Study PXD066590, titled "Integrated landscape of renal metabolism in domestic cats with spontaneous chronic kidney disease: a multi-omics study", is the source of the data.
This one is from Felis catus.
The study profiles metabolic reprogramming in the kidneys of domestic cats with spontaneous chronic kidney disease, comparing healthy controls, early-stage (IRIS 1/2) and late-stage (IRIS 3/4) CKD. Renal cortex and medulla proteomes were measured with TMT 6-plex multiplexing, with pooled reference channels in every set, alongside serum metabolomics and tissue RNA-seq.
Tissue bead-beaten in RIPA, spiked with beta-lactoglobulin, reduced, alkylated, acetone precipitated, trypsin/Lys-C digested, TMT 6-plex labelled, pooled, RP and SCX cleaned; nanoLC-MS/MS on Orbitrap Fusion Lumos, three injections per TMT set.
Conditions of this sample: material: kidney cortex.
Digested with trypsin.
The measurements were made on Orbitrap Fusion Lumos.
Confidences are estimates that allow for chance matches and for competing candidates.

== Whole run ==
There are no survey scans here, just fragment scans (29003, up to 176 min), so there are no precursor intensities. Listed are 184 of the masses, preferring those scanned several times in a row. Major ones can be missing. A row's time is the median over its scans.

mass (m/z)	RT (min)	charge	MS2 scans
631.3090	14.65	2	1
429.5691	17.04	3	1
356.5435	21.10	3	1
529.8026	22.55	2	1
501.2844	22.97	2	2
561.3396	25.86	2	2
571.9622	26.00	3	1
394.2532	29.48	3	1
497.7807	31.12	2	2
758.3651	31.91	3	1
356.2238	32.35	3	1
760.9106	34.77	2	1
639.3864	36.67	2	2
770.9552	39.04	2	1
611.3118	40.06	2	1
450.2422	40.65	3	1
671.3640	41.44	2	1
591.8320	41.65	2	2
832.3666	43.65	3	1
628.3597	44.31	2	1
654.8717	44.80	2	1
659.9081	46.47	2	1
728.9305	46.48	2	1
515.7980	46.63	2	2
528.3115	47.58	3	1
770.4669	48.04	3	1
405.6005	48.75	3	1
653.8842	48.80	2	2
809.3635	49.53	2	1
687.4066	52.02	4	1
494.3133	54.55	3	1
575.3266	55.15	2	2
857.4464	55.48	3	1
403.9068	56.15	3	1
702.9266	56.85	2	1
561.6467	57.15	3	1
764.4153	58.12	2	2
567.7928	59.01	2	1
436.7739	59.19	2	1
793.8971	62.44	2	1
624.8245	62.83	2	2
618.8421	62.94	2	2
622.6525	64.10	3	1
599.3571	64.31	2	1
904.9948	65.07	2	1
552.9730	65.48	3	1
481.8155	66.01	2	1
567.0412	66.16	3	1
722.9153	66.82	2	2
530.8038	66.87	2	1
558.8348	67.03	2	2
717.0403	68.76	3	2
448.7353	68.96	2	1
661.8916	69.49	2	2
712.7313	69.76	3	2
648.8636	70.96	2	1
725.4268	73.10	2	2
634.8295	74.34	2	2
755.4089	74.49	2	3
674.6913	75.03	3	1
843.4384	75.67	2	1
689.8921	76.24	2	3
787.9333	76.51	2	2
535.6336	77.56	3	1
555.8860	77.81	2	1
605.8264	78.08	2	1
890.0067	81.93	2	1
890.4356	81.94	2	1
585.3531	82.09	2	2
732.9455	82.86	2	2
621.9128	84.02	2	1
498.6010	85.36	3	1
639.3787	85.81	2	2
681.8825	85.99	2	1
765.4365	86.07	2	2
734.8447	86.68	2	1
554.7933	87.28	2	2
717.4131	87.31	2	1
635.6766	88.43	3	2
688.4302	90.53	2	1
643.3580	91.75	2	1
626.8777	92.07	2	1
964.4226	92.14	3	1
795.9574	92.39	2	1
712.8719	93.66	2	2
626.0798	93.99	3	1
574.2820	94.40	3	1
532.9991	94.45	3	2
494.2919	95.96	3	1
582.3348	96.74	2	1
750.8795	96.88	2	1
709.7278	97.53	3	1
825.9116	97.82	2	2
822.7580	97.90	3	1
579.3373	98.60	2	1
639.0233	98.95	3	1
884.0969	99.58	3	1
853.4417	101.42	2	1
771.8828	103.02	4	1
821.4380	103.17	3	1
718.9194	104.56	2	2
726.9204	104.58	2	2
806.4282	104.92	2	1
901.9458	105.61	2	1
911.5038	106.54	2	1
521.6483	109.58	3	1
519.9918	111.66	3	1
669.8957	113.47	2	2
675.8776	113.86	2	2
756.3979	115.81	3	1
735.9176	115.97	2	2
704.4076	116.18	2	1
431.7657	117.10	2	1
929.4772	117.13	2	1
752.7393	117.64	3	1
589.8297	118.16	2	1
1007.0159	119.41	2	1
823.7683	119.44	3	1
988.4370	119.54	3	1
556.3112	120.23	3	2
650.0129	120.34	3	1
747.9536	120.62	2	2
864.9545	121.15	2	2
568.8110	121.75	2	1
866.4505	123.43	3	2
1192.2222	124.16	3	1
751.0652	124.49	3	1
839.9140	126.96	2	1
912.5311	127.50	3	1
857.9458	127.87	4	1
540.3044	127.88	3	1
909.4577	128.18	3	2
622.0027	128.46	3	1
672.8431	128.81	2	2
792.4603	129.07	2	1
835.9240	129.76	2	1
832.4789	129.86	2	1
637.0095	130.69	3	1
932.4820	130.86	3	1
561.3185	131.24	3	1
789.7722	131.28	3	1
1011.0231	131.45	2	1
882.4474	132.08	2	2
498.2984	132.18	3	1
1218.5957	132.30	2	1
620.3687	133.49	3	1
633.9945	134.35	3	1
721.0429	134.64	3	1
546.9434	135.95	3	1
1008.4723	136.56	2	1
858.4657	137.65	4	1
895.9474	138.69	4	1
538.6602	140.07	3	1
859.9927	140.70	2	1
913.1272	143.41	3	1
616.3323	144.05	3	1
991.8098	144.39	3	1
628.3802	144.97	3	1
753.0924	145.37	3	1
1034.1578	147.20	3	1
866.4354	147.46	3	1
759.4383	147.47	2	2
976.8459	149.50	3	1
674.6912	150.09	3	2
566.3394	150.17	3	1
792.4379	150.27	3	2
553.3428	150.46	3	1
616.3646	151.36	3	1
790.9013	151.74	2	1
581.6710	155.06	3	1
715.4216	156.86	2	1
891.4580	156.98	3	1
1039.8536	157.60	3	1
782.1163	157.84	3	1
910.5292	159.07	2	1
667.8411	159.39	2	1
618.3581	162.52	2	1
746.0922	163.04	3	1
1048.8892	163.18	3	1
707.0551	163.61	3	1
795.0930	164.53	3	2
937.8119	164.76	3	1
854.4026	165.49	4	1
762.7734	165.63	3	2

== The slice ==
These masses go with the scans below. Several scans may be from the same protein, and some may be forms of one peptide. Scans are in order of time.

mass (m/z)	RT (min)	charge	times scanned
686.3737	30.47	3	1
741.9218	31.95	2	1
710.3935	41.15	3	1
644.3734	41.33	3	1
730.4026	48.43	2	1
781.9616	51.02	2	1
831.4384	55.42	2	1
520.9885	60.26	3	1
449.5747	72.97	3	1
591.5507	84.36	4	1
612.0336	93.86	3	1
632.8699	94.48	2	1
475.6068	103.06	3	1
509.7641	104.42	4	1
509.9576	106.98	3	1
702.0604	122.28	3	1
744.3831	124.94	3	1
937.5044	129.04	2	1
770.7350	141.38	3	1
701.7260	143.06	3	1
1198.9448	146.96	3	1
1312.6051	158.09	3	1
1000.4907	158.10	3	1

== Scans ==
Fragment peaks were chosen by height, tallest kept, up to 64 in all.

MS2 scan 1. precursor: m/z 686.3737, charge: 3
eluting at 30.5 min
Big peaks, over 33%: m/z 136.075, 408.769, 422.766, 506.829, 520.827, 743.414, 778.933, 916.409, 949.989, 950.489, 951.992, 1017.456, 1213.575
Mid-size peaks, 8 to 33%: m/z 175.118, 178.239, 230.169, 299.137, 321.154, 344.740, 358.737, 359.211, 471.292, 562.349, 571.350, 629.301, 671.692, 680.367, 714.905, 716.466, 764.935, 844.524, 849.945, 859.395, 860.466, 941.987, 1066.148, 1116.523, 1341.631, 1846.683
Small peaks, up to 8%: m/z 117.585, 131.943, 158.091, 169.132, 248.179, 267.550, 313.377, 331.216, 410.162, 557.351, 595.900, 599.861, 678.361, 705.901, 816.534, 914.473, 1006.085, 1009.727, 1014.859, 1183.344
Labelled peaks: 422.77 = b3^2, 1017.46 = y9, 520.83 = b5^2, 1213.58 = y11, 743.41 = b10^2, 778.93 = b11^2, 916.41 = y8, 136.08 = immonium Y, 571.35 = b6^2, 230.17 = whole tag, 629.30 = y5, 175.12 = y1, 680.37 = prec-H2O^3, 471.29 = b4^2, 714.91 = b9^2, 358.74 = b2^2, 859.40 = y7, 359.21 = b1, 860.47 = b12^2, 1116.52 = y10, 844.52 = b3, 321.15 = y2-NH3, 941.99 = b13^2, 562.35 = b6-H2O^2, 849.95 = y13^2, 716.47 = b2, 1341.63 = y12, 599.86 = b7^2, 331.22 = a1, 816.53 = a3, 705.90 = b9-H2O^2, 158.09 = y1-NH3
Candidate peptides: {"(+229.16)-EK(+229.16)QPVTGTEGAYYR": "99%"}

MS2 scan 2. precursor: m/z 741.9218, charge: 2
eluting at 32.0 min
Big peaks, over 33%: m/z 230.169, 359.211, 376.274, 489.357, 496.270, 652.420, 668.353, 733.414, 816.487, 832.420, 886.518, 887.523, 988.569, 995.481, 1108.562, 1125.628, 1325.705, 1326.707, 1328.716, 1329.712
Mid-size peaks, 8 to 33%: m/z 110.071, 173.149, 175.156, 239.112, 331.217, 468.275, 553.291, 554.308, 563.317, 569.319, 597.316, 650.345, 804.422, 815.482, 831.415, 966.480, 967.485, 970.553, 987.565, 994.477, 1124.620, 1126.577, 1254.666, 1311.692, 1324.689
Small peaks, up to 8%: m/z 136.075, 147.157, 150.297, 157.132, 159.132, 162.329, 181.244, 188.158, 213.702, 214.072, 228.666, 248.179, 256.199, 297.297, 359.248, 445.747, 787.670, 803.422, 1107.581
Labelled peaks: none
Candidate peptides: unidentified

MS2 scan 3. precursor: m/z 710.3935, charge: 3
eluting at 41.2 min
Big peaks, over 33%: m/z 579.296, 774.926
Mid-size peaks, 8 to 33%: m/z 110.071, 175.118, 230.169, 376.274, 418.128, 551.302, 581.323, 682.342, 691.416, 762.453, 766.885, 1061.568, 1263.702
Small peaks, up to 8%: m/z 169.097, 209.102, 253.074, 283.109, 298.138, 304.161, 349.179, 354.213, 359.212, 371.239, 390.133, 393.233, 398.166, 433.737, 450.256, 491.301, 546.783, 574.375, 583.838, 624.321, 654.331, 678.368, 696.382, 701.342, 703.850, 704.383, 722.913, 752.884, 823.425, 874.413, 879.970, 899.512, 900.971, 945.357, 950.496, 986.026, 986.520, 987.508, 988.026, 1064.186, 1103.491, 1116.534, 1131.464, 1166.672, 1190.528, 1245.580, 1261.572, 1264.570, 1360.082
Labelled peaks: 774.93 = y14^2, 110.07 = immonium H, 230.17 = whole tag, 581.32 = b3, 175.12 = y1, 766.89 = b12^2, 1263.70 = y12, 900.97 = y16^2, 879.97 = b14^2, 433.74 = b5^2, 823.43 = b13^2, 354.21 = y3-NH3, 704.38 = prec-H2O^3, 298.14 = internal PEA, 654.33 = b10^2, 546.78 = b7^2, 371.24 = y3
Candidate peptides: {"(+229.16)-VHDERPEASGPQLLPVR": "99%"}

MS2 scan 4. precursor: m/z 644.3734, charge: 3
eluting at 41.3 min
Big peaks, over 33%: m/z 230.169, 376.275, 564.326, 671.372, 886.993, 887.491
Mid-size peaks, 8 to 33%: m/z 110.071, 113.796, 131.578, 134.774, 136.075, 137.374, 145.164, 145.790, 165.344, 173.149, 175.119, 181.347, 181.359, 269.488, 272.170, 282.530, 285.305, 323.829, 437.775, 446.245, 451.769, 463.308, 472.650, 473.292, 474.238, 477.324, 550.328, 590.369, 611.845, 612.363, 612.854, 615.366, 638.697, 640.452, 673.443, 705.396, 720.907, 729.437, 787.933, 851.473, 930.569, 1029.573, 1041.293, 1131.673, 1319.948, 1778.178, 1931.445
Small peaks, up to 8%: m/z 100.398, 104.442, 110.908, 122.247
Labelled peaks: 230.17 = whole tag, 376.28 = y1, 564.33 = b6^2, 671.37 = b8^2, 1029.57 = y7, 729.44 = y9^2, 590.37 = y3, 705.40 = y4, 451.77 = b4^2, 720.91 = b9^2, 638.70 = prec-NH3^3, 474.24 = b2, 446.25 = a2, 473.29 = y2-H2O
Candidate peptides: {"(+229.16)-EDK(+229.16)APQVDVDK(+229.16)": "99%"}

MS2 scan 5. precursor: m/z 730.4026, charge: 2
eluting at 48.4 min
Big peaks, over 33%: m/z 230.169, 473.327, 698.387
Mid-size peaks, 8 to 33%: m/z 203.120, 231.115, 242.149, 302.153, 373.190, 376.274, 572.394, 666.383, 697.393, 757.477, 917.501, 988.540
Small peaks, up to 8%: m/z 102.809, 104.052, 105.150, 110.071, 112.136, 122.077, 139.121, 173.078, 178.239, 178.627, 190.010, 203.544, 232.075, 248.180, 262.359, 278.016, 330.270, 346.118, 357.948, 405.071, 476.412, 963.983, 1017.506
Labelled peaks: 473.33 = y2, 230.17 = whole tag, 302.15 = b3, 376.27 = y1, 917.50 = y6, 373.19 = b4, 988.54 = y7, 242.15 = internal VAA, 757.48 = y5, 203.12 = a2, 231.12 = b2, 572.39 = y3, 232.08 = internal AC(+57.02), 346.12 = internal C(+57.02)AN, 104.05 = immonium M
Candidate peptides: {"MVAAVAC(+57.02)ANVPK(+229.16)": "99%"}

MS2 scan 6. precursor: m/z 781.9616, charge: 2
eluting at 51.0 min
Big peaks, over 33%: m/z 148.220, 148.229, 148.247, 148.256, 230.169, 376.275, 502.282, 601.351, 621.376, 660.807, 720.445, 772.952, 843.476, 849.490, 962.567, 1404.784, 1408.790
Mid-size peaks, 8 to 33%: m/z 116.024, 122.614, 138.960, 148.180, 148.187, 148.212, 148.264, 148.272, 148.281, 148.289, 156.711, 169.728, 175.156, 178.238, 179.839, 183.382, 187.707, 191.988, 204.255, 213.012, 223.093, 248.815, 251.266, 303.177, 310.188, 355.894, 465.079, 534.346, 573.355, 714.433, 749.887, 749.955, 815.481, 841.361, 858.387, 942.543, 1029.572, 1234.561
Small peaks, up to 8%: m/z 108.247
Labelled peaks: 230.17 = whole tag, 843.48 = b6, 502.28 = b3, 621.38 = y4, 601.35 = b4, 772.95 = prec-H2O^2, 720.45 = y5, 849.49 = y6, 376.28 = y1, 962.57 = y7, 942.54 = b7, 714.43 = b5, 573.36 = a4, 534.35 = y3, 1029.57 = b8, 815.48 = a6
Candidate peptides: {"(+229.16)-SGQVLEVSGTK(+229.16)": "99%"}

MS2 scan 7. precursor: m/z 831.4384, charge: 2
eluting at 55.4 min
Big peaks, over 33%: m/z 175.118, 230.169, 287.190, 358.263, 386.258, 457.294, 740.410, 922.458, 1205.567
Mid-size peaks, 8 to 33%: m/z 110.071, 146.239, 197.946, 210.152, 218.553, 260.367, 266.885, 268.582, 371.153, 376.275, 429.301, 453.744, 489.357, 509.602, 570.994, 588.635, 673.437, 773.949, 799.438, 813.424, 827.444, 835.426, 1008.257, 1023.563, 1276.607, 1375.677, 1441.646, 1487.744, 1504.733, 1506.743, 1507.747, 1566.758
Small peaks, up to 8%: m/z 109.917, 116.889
Labelled peaks: 922.46 = y8, 457.29 = b3, 740.41 = b6, 1205.57 = y11, 386.26 = b2, 175.12 = y1, 358.26 = a2, 230.17 = whole tag, 287.19 = b1, 1276.61 = y12, 827.44 = b7, 835.43 = y7, 1487.74 = b13, 1023.56 = b9, 1375.68 = y13, 429.30 = a3, 371.15 = internal PADS
Candidate peptides: {"(+229.16)-GVAPADSPVVYSDR": "99%"}

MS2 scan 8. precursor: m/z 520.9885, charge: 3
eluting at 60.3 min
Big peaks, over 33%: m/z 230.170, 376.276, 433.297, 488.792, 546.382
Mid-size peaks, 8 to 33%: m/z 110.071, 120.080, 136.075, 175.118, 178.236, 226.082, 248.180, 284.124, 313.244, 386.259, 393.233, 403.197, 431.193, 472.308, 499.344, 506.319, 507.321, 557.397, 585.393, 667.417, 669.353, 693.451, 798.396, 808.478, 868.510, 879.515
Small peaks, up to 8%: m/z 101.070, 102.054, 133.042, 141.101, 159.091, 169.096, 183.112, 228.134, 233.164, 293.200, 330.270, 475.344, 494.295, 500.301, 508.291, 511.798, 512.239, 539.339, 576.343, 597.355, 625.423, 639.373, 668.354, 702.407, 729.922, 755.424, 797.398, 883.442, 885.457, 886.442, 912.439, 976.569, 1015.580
Labelled peaks: 433.30 = y2, 488.79 = y7^2, 230.17 = whole tag, 546.38 = y3, 376.28 = y1, 585.39 = b3, 284.12 = internal PAD, 693.45 = y4, 808.48 = y5, 667.42 = y8^2, 120.08 = immonium F, 472.31 = internal NK(+229.16), 879.52 = y6, 557.40 = a3, 431.19 = internal PADF, 868.51 = b6, 141.10 = internal PA-CO, 169.10 = internal PA, 1015.58 = b7, 976.57 = y7, 228.13 = b2, 293.20 = b3^2, 508.29 = b7^2
Candidate peptides: {"LNK(+229.16)PADFIGK(+229.16)": "99%"}

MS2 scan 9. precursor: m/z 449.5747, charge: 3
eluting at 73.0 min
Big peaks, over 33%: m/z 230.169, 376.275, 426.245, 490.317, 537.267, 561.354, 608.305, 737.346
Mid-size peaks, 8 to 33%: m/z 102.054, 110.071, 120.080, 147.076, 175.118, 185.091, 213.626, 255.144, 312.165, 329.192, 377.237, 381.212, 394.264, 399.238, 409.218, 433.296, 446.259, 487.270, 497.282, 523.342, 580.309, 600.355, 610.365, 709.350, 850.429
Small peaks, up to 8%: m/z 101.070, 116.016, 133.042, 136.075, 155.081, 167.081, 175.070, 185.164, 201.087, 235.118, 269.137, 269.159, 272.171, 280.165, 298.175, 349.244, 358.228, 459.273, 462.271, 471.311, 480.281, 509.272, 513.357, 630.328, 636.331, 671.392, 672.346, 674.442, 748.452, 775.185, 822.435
Labelled peaks: 737.35 = b4, 426.25 = y4, 537.27 = b2, 230.17 = whole tag, 608.31 = b3, 409.22 = y4-NH3, 120.08 = immonium F, 497.28 = y5, 709.35 = a4, 213.63 = y4^2, 329.19 = y3, 255.14 = y2-NH3, 610.37 = y6, 102.05 = immonium E, 850.43 = b5, 175.12 = y1, 377.24 = b1, 580.31 = a3, 312.17 = y3-NH3, 509.27 = a2, 155.08 = internal PG, 272.17 = y2, 349.24 = a1, 201.09 = internal AE, 822.44 = a5, 133.04 = immonium C(cam)
Candidate peptides: {"(+229.16)-FC(+57.02)AELAPGPR": "99%"}

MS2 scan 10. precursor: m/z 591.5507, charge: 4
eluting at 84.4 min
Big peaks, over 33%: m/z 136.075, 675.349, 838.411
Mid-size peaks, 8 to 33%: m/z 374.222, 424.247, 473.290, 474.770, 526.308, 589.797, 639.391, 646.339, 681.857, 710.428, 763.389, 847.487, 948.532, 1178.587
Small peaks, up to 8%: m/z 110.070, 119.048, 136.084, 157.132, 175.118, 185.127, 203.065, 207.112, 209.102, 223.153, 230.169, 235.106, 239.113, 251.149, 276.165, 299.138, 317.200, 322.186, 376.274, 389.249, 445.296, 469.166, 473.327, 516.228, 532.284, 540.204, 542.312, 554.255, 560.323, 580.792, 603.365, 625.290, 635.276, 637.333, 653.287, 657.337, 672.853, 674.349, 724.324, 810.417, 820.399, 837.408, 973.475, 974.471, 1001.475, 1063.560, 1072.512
Labelled peaks: 675.35 = b5, 136.08 = immonium Y, 838.41 = b6, 681.86 = y12^2, 710.43 = y6, 639.39 = y5, 589.80 = y10^2, 646.34 = y11^2, 526.31 = y4, 847.49 = y7, 473.29 = b3, 424.25 = y7^2, 474.77 = y8^2, 374.22 = b2, 763.39 = y13^2, 1178.59 = y10, 948.53 = y8, 532.28 = y9^2, 110.07 = immonium H, 389.25 = y3, 175.12 = y1, 560.32 = b4, 810.42 = a6, 1001.48 = b7, 445.30 = a3, 276.17 = y2, 157.13 = internal AL-CO, 207.11 = internal YA-CO, 235.11 = internal YA, 1063.56 = y9, 230.17 = whole tag, 1072.51 = b8, 657.34 = b5-H2O, 580.79 = y10-H2O^2, 209.10 = internal HA, 542.31 = b4-H2O, 672.85 = y12-H2O^2, 185.13 = internal AL, 469.17 = internal DDTH, 203.07 = internal SD, 322.19 = internal HAL, 637.33 = y11-H2O^2, 251.15 = internal LH, 239.11 = internal TH, 820.40 = b6-H2O, 223.15 = internal LH-CO, 317.20 = b1, 973.48 = a7
Candidate peptides: {"(+229.16)-SGVSDYYALDDTHALHITR": "99%"}

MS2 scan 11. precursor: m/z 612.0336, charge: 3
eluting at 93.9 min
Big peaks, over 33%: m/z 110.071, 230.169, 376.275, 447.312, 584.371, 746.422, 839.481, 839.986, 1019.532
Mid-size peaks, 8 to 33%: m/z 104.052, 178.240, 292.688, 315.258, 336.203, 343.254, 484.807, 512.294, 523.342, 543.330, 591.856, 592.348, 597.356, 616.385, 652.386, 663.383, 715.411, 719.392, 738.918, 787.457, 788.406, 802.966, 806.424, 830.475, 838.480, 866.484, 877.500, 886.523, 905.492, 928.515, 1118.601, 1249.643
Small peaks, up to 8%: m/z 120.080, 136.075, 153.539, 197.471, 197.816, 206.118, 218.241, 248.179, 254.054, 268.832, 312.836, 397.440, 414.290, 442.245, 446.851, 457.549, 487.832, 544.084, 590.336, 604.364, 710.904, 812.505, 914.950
Labelled peaks: 230.17 = whole tag, 746.42 = y11^2, 376.28 = y1, 591.86 = b9^2, 652.39 = y3, 343.25 = b1, 616.39 = b4, 315.26 = a1, 523.34 = y2, 866.48 = y5, 484.81 = b7^2, 812.51 = b6, 710.90 = y10^2, 414.29 = b2, 120.08 = immonium F
Candidate peptides: {"(+229.16)-IATTPVRVDEFK(+229.16)": "99%"}

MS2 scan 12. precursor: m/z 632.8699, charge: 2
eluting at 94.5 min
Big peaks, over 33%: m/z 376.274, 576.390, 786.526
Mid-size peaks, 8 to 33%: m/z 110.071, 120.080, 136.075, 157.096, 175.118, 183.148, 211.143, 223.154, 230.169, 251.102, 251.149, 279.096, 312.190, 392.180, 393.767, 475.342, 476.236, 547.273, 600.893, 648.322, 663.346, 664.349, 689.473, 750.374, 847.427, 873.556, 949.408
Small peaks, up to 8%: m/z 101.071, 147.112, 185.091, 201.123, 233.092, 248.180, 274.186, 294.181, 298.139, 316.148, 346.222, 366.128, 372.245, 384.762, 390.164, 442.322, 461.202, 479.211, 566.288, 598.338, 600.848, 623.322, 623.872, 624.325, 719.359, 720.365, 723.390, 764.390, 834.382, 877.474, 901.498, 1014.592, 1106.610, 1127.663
Labelled peaks: 786.53 = y5, 576.39 = y3, 376.27 = y1, 279.10 = b2, 230.17 = whole tag, 183.15 = internal PI-CO, 136.08 = immonium Y, 475.34 = y2, 689.47 = y4, 873.56 = y6, 251.10 = a2, 211.14 = internal PI, 393.77 = y5^2, 392.18 = b3, 157.10 = internal SP-CO, 312.19 = internal PIT, 185.09 = internal SP, 201.12 = internal LS, 384.76 = y5-H2O^2, 479.21 = b4, 461.20 = b4-H2O, 294.18 = internal PIT-H2O, 316.15 = internal DLS, 298.14 = internal DLS-H2O
Candidate peptides: {"YDLSPITVK(+229.16)": "99%"}

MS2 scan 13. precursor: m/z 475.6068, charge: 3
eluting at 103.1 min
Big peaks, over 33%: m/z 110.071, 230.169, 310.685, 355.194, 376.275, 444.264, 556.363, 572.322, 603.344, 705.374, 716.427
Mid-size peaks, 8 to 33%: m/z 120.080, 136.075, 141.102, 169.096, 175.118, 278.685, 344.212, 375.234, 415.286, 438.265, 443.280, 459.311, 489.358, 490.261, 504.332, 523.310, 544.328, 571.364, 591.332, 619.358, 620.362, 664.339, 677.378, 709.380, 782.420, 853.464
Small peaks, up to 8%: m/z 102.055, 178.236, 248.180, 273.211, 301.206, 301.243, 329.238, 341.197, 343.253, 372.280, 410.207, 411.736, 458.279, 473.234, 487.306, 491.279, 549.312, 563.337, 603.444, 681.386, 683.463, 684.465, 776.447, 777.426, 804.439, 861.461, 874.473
Labelled peaks: 572.32 = b3, 110.07 = immonium H, 603.34 = y5, 230.17 = whole tag, 355.19 = b4^2, 716.43 = y6, 375.23 = y3, 544.33 = a3, 709.38 = b4, 443.28 = b2, 175.12 = y1, 490.26 = y4, 344.21 = b1, 415.29 = a2, 681.39 = a4, 102.06 = immonium E, 411.74 = b5^2, 473.23 = y4-NH3
Candidate peptides: {"(+229.16)-NVEHILDSLR": "99%"}

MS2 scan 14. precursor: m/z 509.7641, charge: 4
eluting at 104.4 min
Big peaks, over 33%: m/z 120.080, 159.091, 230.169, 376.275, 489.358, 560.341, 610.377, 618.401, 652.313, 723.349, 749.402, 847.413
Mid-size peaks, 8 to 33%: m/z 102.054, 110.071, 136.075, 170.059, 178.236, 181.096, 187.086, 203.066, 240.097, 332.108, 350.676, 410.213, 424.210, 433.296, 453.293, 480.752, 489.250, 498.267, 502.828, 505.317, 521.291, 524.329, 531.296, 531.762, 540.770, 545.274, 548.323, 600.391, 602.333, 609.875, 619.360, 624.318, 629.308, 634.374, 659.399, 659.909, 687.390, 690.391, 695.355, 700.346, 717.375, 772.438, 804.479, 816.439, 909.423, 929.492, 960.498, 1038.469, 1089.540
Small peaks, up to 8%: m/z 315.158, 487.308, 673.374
Labelled peaks: 376.28 = y1, 847.41 = b5, 230.17 = whole tag, 120.08 = immonium F, 700.35 = b4, 619.36 = y3, 350.68 = b4^2, 424.21 = b5^2, 505.32 = y2, 960.50 = b6, 102.05 = immonium E, 110.07 = immonium H, 480.75 = b6^2, 545.27 = b7^2, 690.39 = y4, 1089.54 = b7, 629.31 = b3, 602.33 = y3-NH3, 929.49 = y6-H2O, 498.27 = b2, 315.16 = b3^2, 673.37 = y4-NH3, 487.31 = y2-H2O
Candidate peptides: {"(+229.16)-HMMAFIEQEANEK(+229.16)": "99%"}

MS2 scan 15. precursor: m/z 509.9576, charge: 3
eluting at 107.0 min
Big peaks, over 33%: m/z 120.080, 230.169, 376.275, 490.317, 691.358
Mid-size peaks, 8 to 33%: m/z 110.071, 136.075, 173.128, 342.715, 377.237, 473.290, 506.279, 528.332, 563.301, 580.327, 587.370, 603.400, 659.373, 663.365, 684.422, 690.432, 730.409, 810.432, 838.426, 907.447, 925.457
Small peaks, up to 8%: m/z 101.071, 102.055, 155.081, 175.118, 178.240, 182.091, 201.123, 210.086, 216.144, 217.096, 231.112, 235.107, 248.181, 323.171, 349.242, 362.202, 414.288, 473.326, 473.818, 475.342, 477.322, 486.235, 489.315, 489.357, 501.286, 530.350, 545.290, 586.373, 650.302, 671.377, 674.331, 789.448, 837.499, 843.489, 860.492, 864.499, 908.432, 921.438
Labelled peaks: 490.32 = y2, 691.36 = b4, 120.08 = immonium F, 376.28 = y1, 230.17 = whole tag, 603.40 = y3, 907.45 = b6-H2O, 563.30 = b3, 690.43 = y4, 925.46 = b6, 838.43 = b5, 506.28 = b2, 663.37 = a4, 473.29 = y2-NH3, 377.24 = b1, 810.43 = a5, 173.13 = internal SI-CO, 545.29 = b3-H2O, 102.06 = immonium E, 837.50 = y5, 201.12 = internal SI, 217.10 = internal FS-H2O, 101.07 = immonium Q, 908.43 = b6-NH3, 235.11 = internal FS, 349.24 = a1, 586.37 = y3-NH3, 674.33 = b4-NH3
Candidate peptides: {"(+229.16)-FEGQFSINK(+229.16)": "99%"}

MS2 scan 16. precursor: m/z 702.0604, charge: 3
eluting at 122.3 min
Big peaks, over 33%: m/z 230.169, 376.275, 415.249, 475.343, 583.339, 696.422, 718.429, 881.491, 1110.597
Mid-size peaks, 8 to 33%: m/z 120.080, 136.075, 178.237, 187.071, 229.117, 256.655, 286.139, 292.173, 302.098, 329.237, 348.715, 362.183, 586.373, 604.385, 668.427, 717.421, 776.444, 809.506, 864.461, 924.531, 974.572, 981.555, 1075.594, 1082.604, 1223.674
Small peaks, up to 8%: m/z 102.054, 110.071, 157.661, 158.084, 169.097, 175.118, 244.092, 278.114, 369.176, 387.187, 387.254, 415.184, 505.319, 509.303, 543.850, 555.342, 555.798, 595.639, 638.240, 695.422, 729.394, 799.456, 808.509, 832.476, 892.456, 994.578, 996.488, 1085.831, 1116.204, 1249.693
Labelled peaks: 696.42 = b5, 376.28 = y1, 583.34 = b4, 1110.60 = b9, 475.34 = y2, 718.43 = y4, 230.17 = whole tag, 881.49 = y5, 415.25 = b2, 924.53 = b7, 809.51 = b6, 136.08 = immonium Y, 604.39 = y3, 981.56 = b8, 668.43 = a5, 864.46 = y5-NH3, 1223.67 = b10, 229.12 = internal ID, 187.07 = internal GE, 302.10 = internal DGE, 286.14 = internal IDG, 1082.60 = a9, 586.37 = y3-H2O, 415.18 = internal IDGE, 244.09 = internal NE, 994.58 = y6, 278.11 = internal YN, 169.10 = internal PA, 387.25 = a2, 555.34 = a4, 102.05 = immonium E
Candidate peptides: {"(+229.16)-GQPAIIDGELYNEVK(+229.16)": "99%"}

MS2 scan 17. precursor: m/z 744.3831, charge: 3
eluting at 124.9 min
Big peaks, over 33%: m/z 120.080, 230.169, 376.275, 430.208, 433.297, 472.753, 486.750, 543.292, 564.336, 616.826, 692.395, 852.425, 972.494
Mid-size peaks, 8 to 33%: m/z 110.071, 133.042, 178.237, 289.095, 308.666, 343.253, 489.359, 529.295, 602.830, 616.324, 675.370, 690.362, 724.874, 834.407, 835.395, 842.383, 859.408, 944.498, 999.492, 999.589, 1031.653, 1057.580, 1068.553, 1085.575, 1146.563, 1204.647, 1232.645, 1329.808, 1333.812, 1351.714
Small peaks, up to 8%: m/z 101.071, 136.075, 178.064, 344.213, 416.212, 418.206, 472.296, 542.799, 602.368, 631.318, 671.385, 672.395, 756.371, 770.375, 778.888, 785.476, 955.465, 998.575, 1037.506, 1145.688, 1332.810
Labelled peaks: 486.75 = b6^2, 433.30 = y2, 543.29 = b7^2, 564.34 = y3, 430.21 = b5^2, 230.17 = whole tag, 376.28 = y1, 852.43 = y5, 120.08 = immonium F, 692.40 = y4, 972.49 = b6, 616.83 = b8^2, 999.49 = y6, 944.50 = a6, 1146.56 = y7, 859.41 = b5, 1085.58 = b7, 675.37 = y4-NH3, 1057.58 = a7, 308.67 = b3^2, 1204.65 = a8, 1232.65 = b8, 616.32 = b3, 133.04 = immonium C(cam), 289.10 = internal C(+57.02)Q, 690.36 = b9^2, 835.40 = y5-NH3, 834.41 = b11^2, 842.38 = b5-NH3, 1068.55 = b7-NH3, 955.47 = b6-NH3, 770.38 = b10^2, 101.07 = immonium Q, 418.21 = y5-NH3^2
Candidate peptides: {"(+229.16)-RDDENLIFFC(+57.02)QMGK(+229.16)": "99%"}

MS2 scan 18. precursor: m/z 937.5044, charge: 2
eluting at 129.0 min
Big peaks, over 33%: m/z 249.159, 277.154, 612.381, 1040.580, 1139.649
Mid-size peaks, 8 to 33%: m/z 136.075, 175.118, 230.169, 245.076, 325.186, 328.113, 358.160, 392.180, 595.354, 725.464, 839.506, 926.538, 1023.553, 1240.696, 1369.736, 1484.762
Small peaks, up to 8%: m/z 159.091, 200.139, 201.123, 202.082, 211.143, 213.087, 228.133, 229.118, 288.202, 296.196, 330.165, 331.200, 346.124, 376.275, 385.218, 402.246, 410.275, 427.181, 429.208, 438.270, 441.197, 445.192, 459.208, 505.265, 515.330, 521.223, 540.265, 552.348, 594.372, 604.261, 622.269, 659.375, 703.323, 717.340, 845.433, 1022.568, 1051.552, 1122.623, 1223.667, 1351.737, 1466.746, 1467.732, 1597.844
Labelled peaks: 612.38 = y5, 1040.58 = y9, 249.16 = a2, 277.15 = b2, 1139.65 = y10, 1240.70 = y11, 136.08 = immonium Y, 926.54 = y8, 1484.76 = y13, 1369.74 = y12, 595.35 = y5-NH3, 839.51 = y7, 175.12 = y1, 725.46 = y6, 1023.55 = y9-NH3, 328.11 = internal DET-H2O, 358.16 = internal IDE, 325.19 = internal NIP, 392.18 = internal YID, 245.08 = internal DE, 402.25 = y3, 229.12 = internal ID, 385.22 = y3-NH3, 1597.84 = y14, 1467.73 = y13-NH3, 288.20 = y2, 346.12 = internal DET, 438.27 = internal NIPI, 521.22 = internal YIDE, 228.13 = internal NI, 1351.74 = y12-H2O, 1122.62 = y10-NH3, 515.33 = y4, 445.19 = internal DETV, 201.12 = internal TV, 211.14 = internal IP, 1022.57 = y9-H2O, 202.08 = internal NS, 429.21 = internal NSNI, 200.14 = internal NI-CO, 459.21 = internal IDET, 505.27 = b4, 717.34 = b6-H2O, 330.17 = internal ETV, 1223.67 = y11-NH3, 1466.75 = y13-H2O
Candidate peptides: {"LYIDETVNSNIPINLR": "99%"}

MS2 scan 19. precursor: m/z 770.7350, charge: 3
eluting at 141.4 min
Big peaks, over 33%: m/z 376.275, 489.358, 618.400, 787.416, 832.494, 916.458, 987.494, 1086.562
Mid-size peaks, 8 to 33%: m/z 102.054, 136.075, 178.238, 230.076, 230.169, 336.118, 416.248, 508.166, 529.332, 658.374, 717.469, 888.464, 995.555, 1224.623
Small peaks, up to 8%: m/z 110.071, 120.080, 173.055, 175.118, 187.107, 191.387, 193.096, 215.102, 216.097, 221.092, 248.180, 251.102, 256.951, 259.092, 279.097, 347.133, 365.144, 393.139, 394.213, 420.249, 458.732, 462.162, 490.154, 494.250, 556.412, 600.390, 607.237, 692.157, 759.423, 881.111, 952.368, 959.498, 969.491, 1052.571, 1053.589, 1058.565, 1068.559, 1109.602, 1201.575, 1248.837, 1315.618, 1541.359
Labelled peaks: 987.49 = b6, 916.46 = b5, 618.40 = y3, 376.28 = y1, 489.36 = y2, 1086.56 = b7, 832.49 = y5, 787.42 = b4, 230.17 = whole tag, 136.08 = immonium Y, 717.47 = y4, 658.37 = b3, 1224.62 = y9, 529.33 = b2, 416.25 = b1, 230.08 = internal N(+0.98)GG, 995.56 = y6, 102.05 = immonium E, 888.46 = a5, 336.12 = internal GYD, 193.10 = internal GY-CO, 393.14 = internal N(+0.98)GGY, 1052.57 = y7, 959.50 = a6, 173.06 = internal N(+0.98)G, 187.11 = internal VN(+0.98)-CO, 279.10 = internal YD, 259.09 = internal EE, 600.39 = y3-H2O, 759.42 = a4, 1109.60 = y8, 969.49 = b6-H2O, 221.09 = internal GY, 1058.57 = a7, 1068.56 = b7-H2O, 215.10 = internal VN(+0.98), 251.10 = internal YD-CO
Candidate peptides: {"(+229.16)-WIEEEAVN(+0.98)GGYDVEIK(+229.16)": "99%"}

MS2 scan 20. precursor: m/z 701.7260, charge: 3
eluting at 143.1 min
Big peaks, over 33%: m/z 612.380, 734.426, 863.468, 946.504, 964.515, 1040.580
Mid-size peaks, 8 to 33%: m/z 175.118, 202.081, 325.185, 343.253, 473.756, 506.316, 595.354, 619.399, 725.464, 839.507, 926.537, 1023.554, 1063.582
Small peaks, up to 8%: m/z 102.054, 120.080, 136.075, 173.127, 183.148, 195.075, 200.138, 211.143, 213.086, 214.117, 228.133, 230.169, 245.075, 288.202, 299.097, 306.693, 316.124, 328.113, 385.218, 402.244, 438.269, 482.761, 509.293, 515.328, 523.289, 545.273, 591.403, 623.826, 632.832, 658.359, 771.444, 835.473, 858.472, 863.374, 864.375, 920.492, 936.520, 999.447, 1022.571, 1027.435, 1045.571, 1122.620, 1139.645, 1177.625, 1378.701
Compared with scan 18, this peptide measures about 229.16 Da heavier. Recurring here: that scan's y3, y4, y5, y6, y7, y8, y9 and y10. Moved by the same mass: that scan's b2 to 506.32, b4 to 734.43.
Labelled peaks: 612.38 = y5, 734.43 = b4, 863.47 = b5, 964.52 = b6, 946.50 = b6-H2O, 1040.58 = y9, 619.40 = b3, 506.32 = b2, 926.54 = y8, 1063.58 = b7, 839.51 = y7, 725.46 = y6, 325.19 = internal NIP, 1023.55 = y9-NH3, 175.12 = y1, 202.08 = internal NS, 343.25 = b1, 595.35 = y5-NH3, 515.33 = y4, 936.52 = a6, 306.69 = y5^2, 1045.57 = b7-H2O, 835.47 = a5, 136.08 = immonium Y, 230.17 = whole tag, 402.24 = y3, 183.15 = internal IP-CO, 385.22 = y3-NH3, 288.20 = y2, 200.14 = internal NI-CO, 1177.63 = b8, 1022.57 = y9-H2O, 228.13 = internal NI, 102.05 = immonium E, 211.14 = internal IP, 438.27 = internal NIPI, 245.08 = internal DE, 316.12 = internal NSN, 1378.70 = b10, 214.12 = internal VN, 591.40 = a3, 1139.65 = y10, 1122.62 = y10-NH3
Candidate peptides: {"(+229.16)-LYIDETVNSNIPINLR": "99%"}

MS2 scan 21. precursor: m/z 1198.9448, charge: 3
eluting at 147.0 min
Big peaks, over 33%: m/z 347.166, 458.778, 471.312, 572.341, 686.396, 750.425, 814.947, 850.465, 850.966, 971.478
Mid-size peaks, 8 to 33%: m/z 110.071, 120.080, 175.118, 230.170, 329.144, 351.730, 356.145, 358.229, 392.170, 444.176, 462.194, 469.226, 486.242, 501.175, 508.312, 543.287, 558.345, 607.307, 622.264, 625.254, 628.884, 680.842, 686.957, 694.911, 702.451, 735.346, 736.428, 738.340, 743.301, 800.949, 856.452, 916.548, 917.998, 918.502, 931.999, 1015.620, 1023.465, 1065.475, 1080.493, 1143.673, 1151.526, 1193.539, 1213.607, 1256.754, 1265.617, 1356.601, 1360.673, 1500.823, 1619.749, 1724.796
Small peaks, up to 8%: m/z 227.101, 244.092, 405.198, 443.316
Labelled peaks: 850.97 = b11^2 M+1, 814.95 = b10^2, 686.40 = b8^2, 850.47 = b11^2, 347.17 = y3, 572.34 = b6^2, 750.43 = b9^2, 458.78 = b4^2, 356.15 = internal PEE, 916.55 = b4, 628.88 = b7^2, 1619.75 = y15, 1151.53 = y11, 175.12 = y1, 351.73 = b2^2, 462.19 = y4, 932.00 = b12^2, 508.31 = b5^2, 230.17 = whole tag, 1143.67 = b6, 1080.49 = y10, 469.23 = internal LPEE, 1256.75 = b7, 702.45 = b2, 625.25 = y5, 1023.47 = y9, 738.34 = y6, 1015.62 = b5, 329.14 = internal QEA, 227.10 = internal PE, 244.09 = internal DQ
Candidate peptides: {"(+229.16)-K(+229.16)DVDVQIDQEAYLPEEIAGGVEIYN(+0.98)GDR": "99%"}

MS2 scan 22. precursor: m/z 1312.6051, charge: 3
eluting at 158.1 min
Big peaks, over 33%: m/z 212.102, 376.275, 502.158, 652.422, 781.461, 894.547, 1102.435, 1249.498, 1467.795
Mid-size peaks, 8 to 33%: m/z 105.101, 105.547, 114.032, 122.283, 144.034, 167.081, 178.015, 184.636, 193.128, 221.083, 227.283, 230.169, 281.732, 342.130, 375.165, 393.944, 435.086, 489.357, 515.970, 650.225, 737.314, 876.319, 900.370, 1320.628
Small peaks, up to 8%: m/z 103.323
Labelled peaks: none
Candidate peptides: unknown
A peptide near this m/z would explain some peaks: (+229.16)-EMSC(+57.02)YSDFPFPEDC(+57.02)PNYVPNSQFLEYLK(+229.16), charge 3, m/z 1312.27; its peaks: 376.28 = y1, 489.36 = y2, 652.42 = y3, 737.31 = b4, 781.46 = y4, 894.55 = y5, 1102.44 = b7

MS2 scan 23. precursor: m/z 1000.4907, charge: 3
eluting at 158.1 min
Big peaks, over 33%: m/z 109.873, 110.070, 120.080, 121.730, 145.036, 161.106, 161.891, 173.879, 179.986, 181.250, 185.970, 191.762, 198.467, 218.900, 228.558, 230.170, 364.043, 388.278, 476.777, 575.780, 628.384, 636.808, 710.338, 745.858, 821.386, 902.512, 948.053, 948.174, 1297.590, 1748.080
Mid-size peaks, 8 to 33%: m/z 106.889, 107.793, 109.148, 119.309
Labelled peaks: 710.34 = b10^2, 636.81 = b9^2, 120.08 = immonium F, 1297.59 = y12, 745.86 = b11^2, 230.17 = whole tag, 575.78 = y11^2, 628.38 = b4, 110.07 = immonium H
Candidate peptides: {"(+229.16)-AVLDYHDDNFAIVFAAMGVNMETAR": "90%"}

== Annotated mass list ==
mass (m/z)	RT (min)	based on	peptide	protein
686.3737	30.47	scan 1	(+229.16)-EK(+229.16)QPVTGTEGAYYR	LMCD1
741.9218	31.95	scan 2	unknown	-
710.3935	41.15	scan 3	(+229.16)-VHDERPEASGPQLLPVR	NADK2
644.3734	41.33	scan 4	(+229.16)-EDK(+229.16)APQVDVDK(+229.16)	Glycine--tRNA ligase (A0ABI7YAH7)
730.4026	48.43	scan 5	MVAAVAC(+57.02)ANVPK(+229.16)	MCCC2
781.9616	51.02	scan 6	(+229.16)-SGQVLEVSGTK(+229.16)	ATP6V1B1
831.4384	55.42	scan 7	(+229.16)-GVAPADSPVVYSDR	LMCD1
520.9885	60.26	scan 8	LNK(+229.16)PADFIGK(+229.16)	DMGDH
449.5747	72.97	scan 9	(+229.16)-FC(+57.02)AELAPGPR	UAP1L1
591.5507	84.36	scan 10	(+229.16)-SGVSDYYALDDTHALHITR	MCCC2
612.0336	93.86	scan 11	(+229.16)-IATTPVRVDEFK(+229.16)	DMGDH
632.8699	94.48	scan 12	YDLSPITVK(+229.16)	ERGIC1
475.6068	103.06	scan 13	(+229.16)-NVEHILDSLR	NADK2
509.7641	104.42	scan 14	(+229.16)-HMMAFIEQEANEK(+229.16)	ATP6V1E1
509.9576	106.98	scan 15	(+229.16)-FEGQFSINK(+229.16)	ERGIC1
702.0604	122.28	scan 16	(+229.16)-GQPAIIDGELYNEVK(+229.16)	NUDC
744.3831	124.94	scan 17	(+229.16)-RDDENLIFFC(+57.02)QMGK(+229.16)	TSTD1
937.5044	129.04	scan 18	LYIDETVNSNIPINLR	FGB
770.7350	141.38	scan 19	(+229.16)-WIEEEAVN(+0.98)GGYDVEIK(+229.16)	DMGDH
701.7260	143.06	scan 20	(+229.16)-LYIDETVNSNIPINLR	FGB
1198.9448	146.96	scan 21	(+229.16)-K(+229.16)DVDVQIDQEAYLPEEIAGGVEIYN(+0.98)GDR	ATP6V1E1
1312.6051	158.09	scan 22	unknown	-
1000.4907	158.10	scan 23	(+229.16)-AVLDYHDDNFAIVFAAMGVNMETAR	ATP6V1B1

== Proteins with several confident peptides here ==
- Scans 1 and 7: 2 peptides of LIM and cysteine rich domains 1 (LMCD1, A0ABI7VXJ9). These scans cover residues 140-153 and 246-259 of its 363 residues.
- Scans 3 and 13: 2 peptides of NAD kinase 2, mitochondrial (NADK2, A0ABI7YD83). These scans cover residues 121-130 and 257-273 of its 463 residues.
- Scans 5 and 10: 2 peptides of methylcrotonoyl-CoA carboxylase (MCCC2, A0ABI8ABF5). These scans cover residues 312-330 and 467-478 of its 605 residues.
- Scans 6 and 23: 2 peptides of Vacuolar proton pump subunit B (ATP6V1B1, A0ABI7XNK7). These scans cover residues 77-87 and 212-236 of its 513 residues.
- Scans 8, 11 and 19: 3 peptides of Dimethylglycine dehydrogenase (DMGDH, A0ABI7YBQ1). These scans cover residues 135-146, 604-619 and 746-755 of its 864 residues.
- Scans 12 and 15: 2 peptides of Endoplasmic reticulum-Golgi intermediate compartment protein (ERGIC1, A0ABI7YZG3). These scans cover residues 155-163 and 271-279 of its 408 residues.
- Scans 14 and 21: 2 peptides of ATPase H+ transporting V1 subunit E1 (ATP6V1E1, A0ABI7Z0R8). These scans cover residues 14-26 and 161-188 of its 226 residues.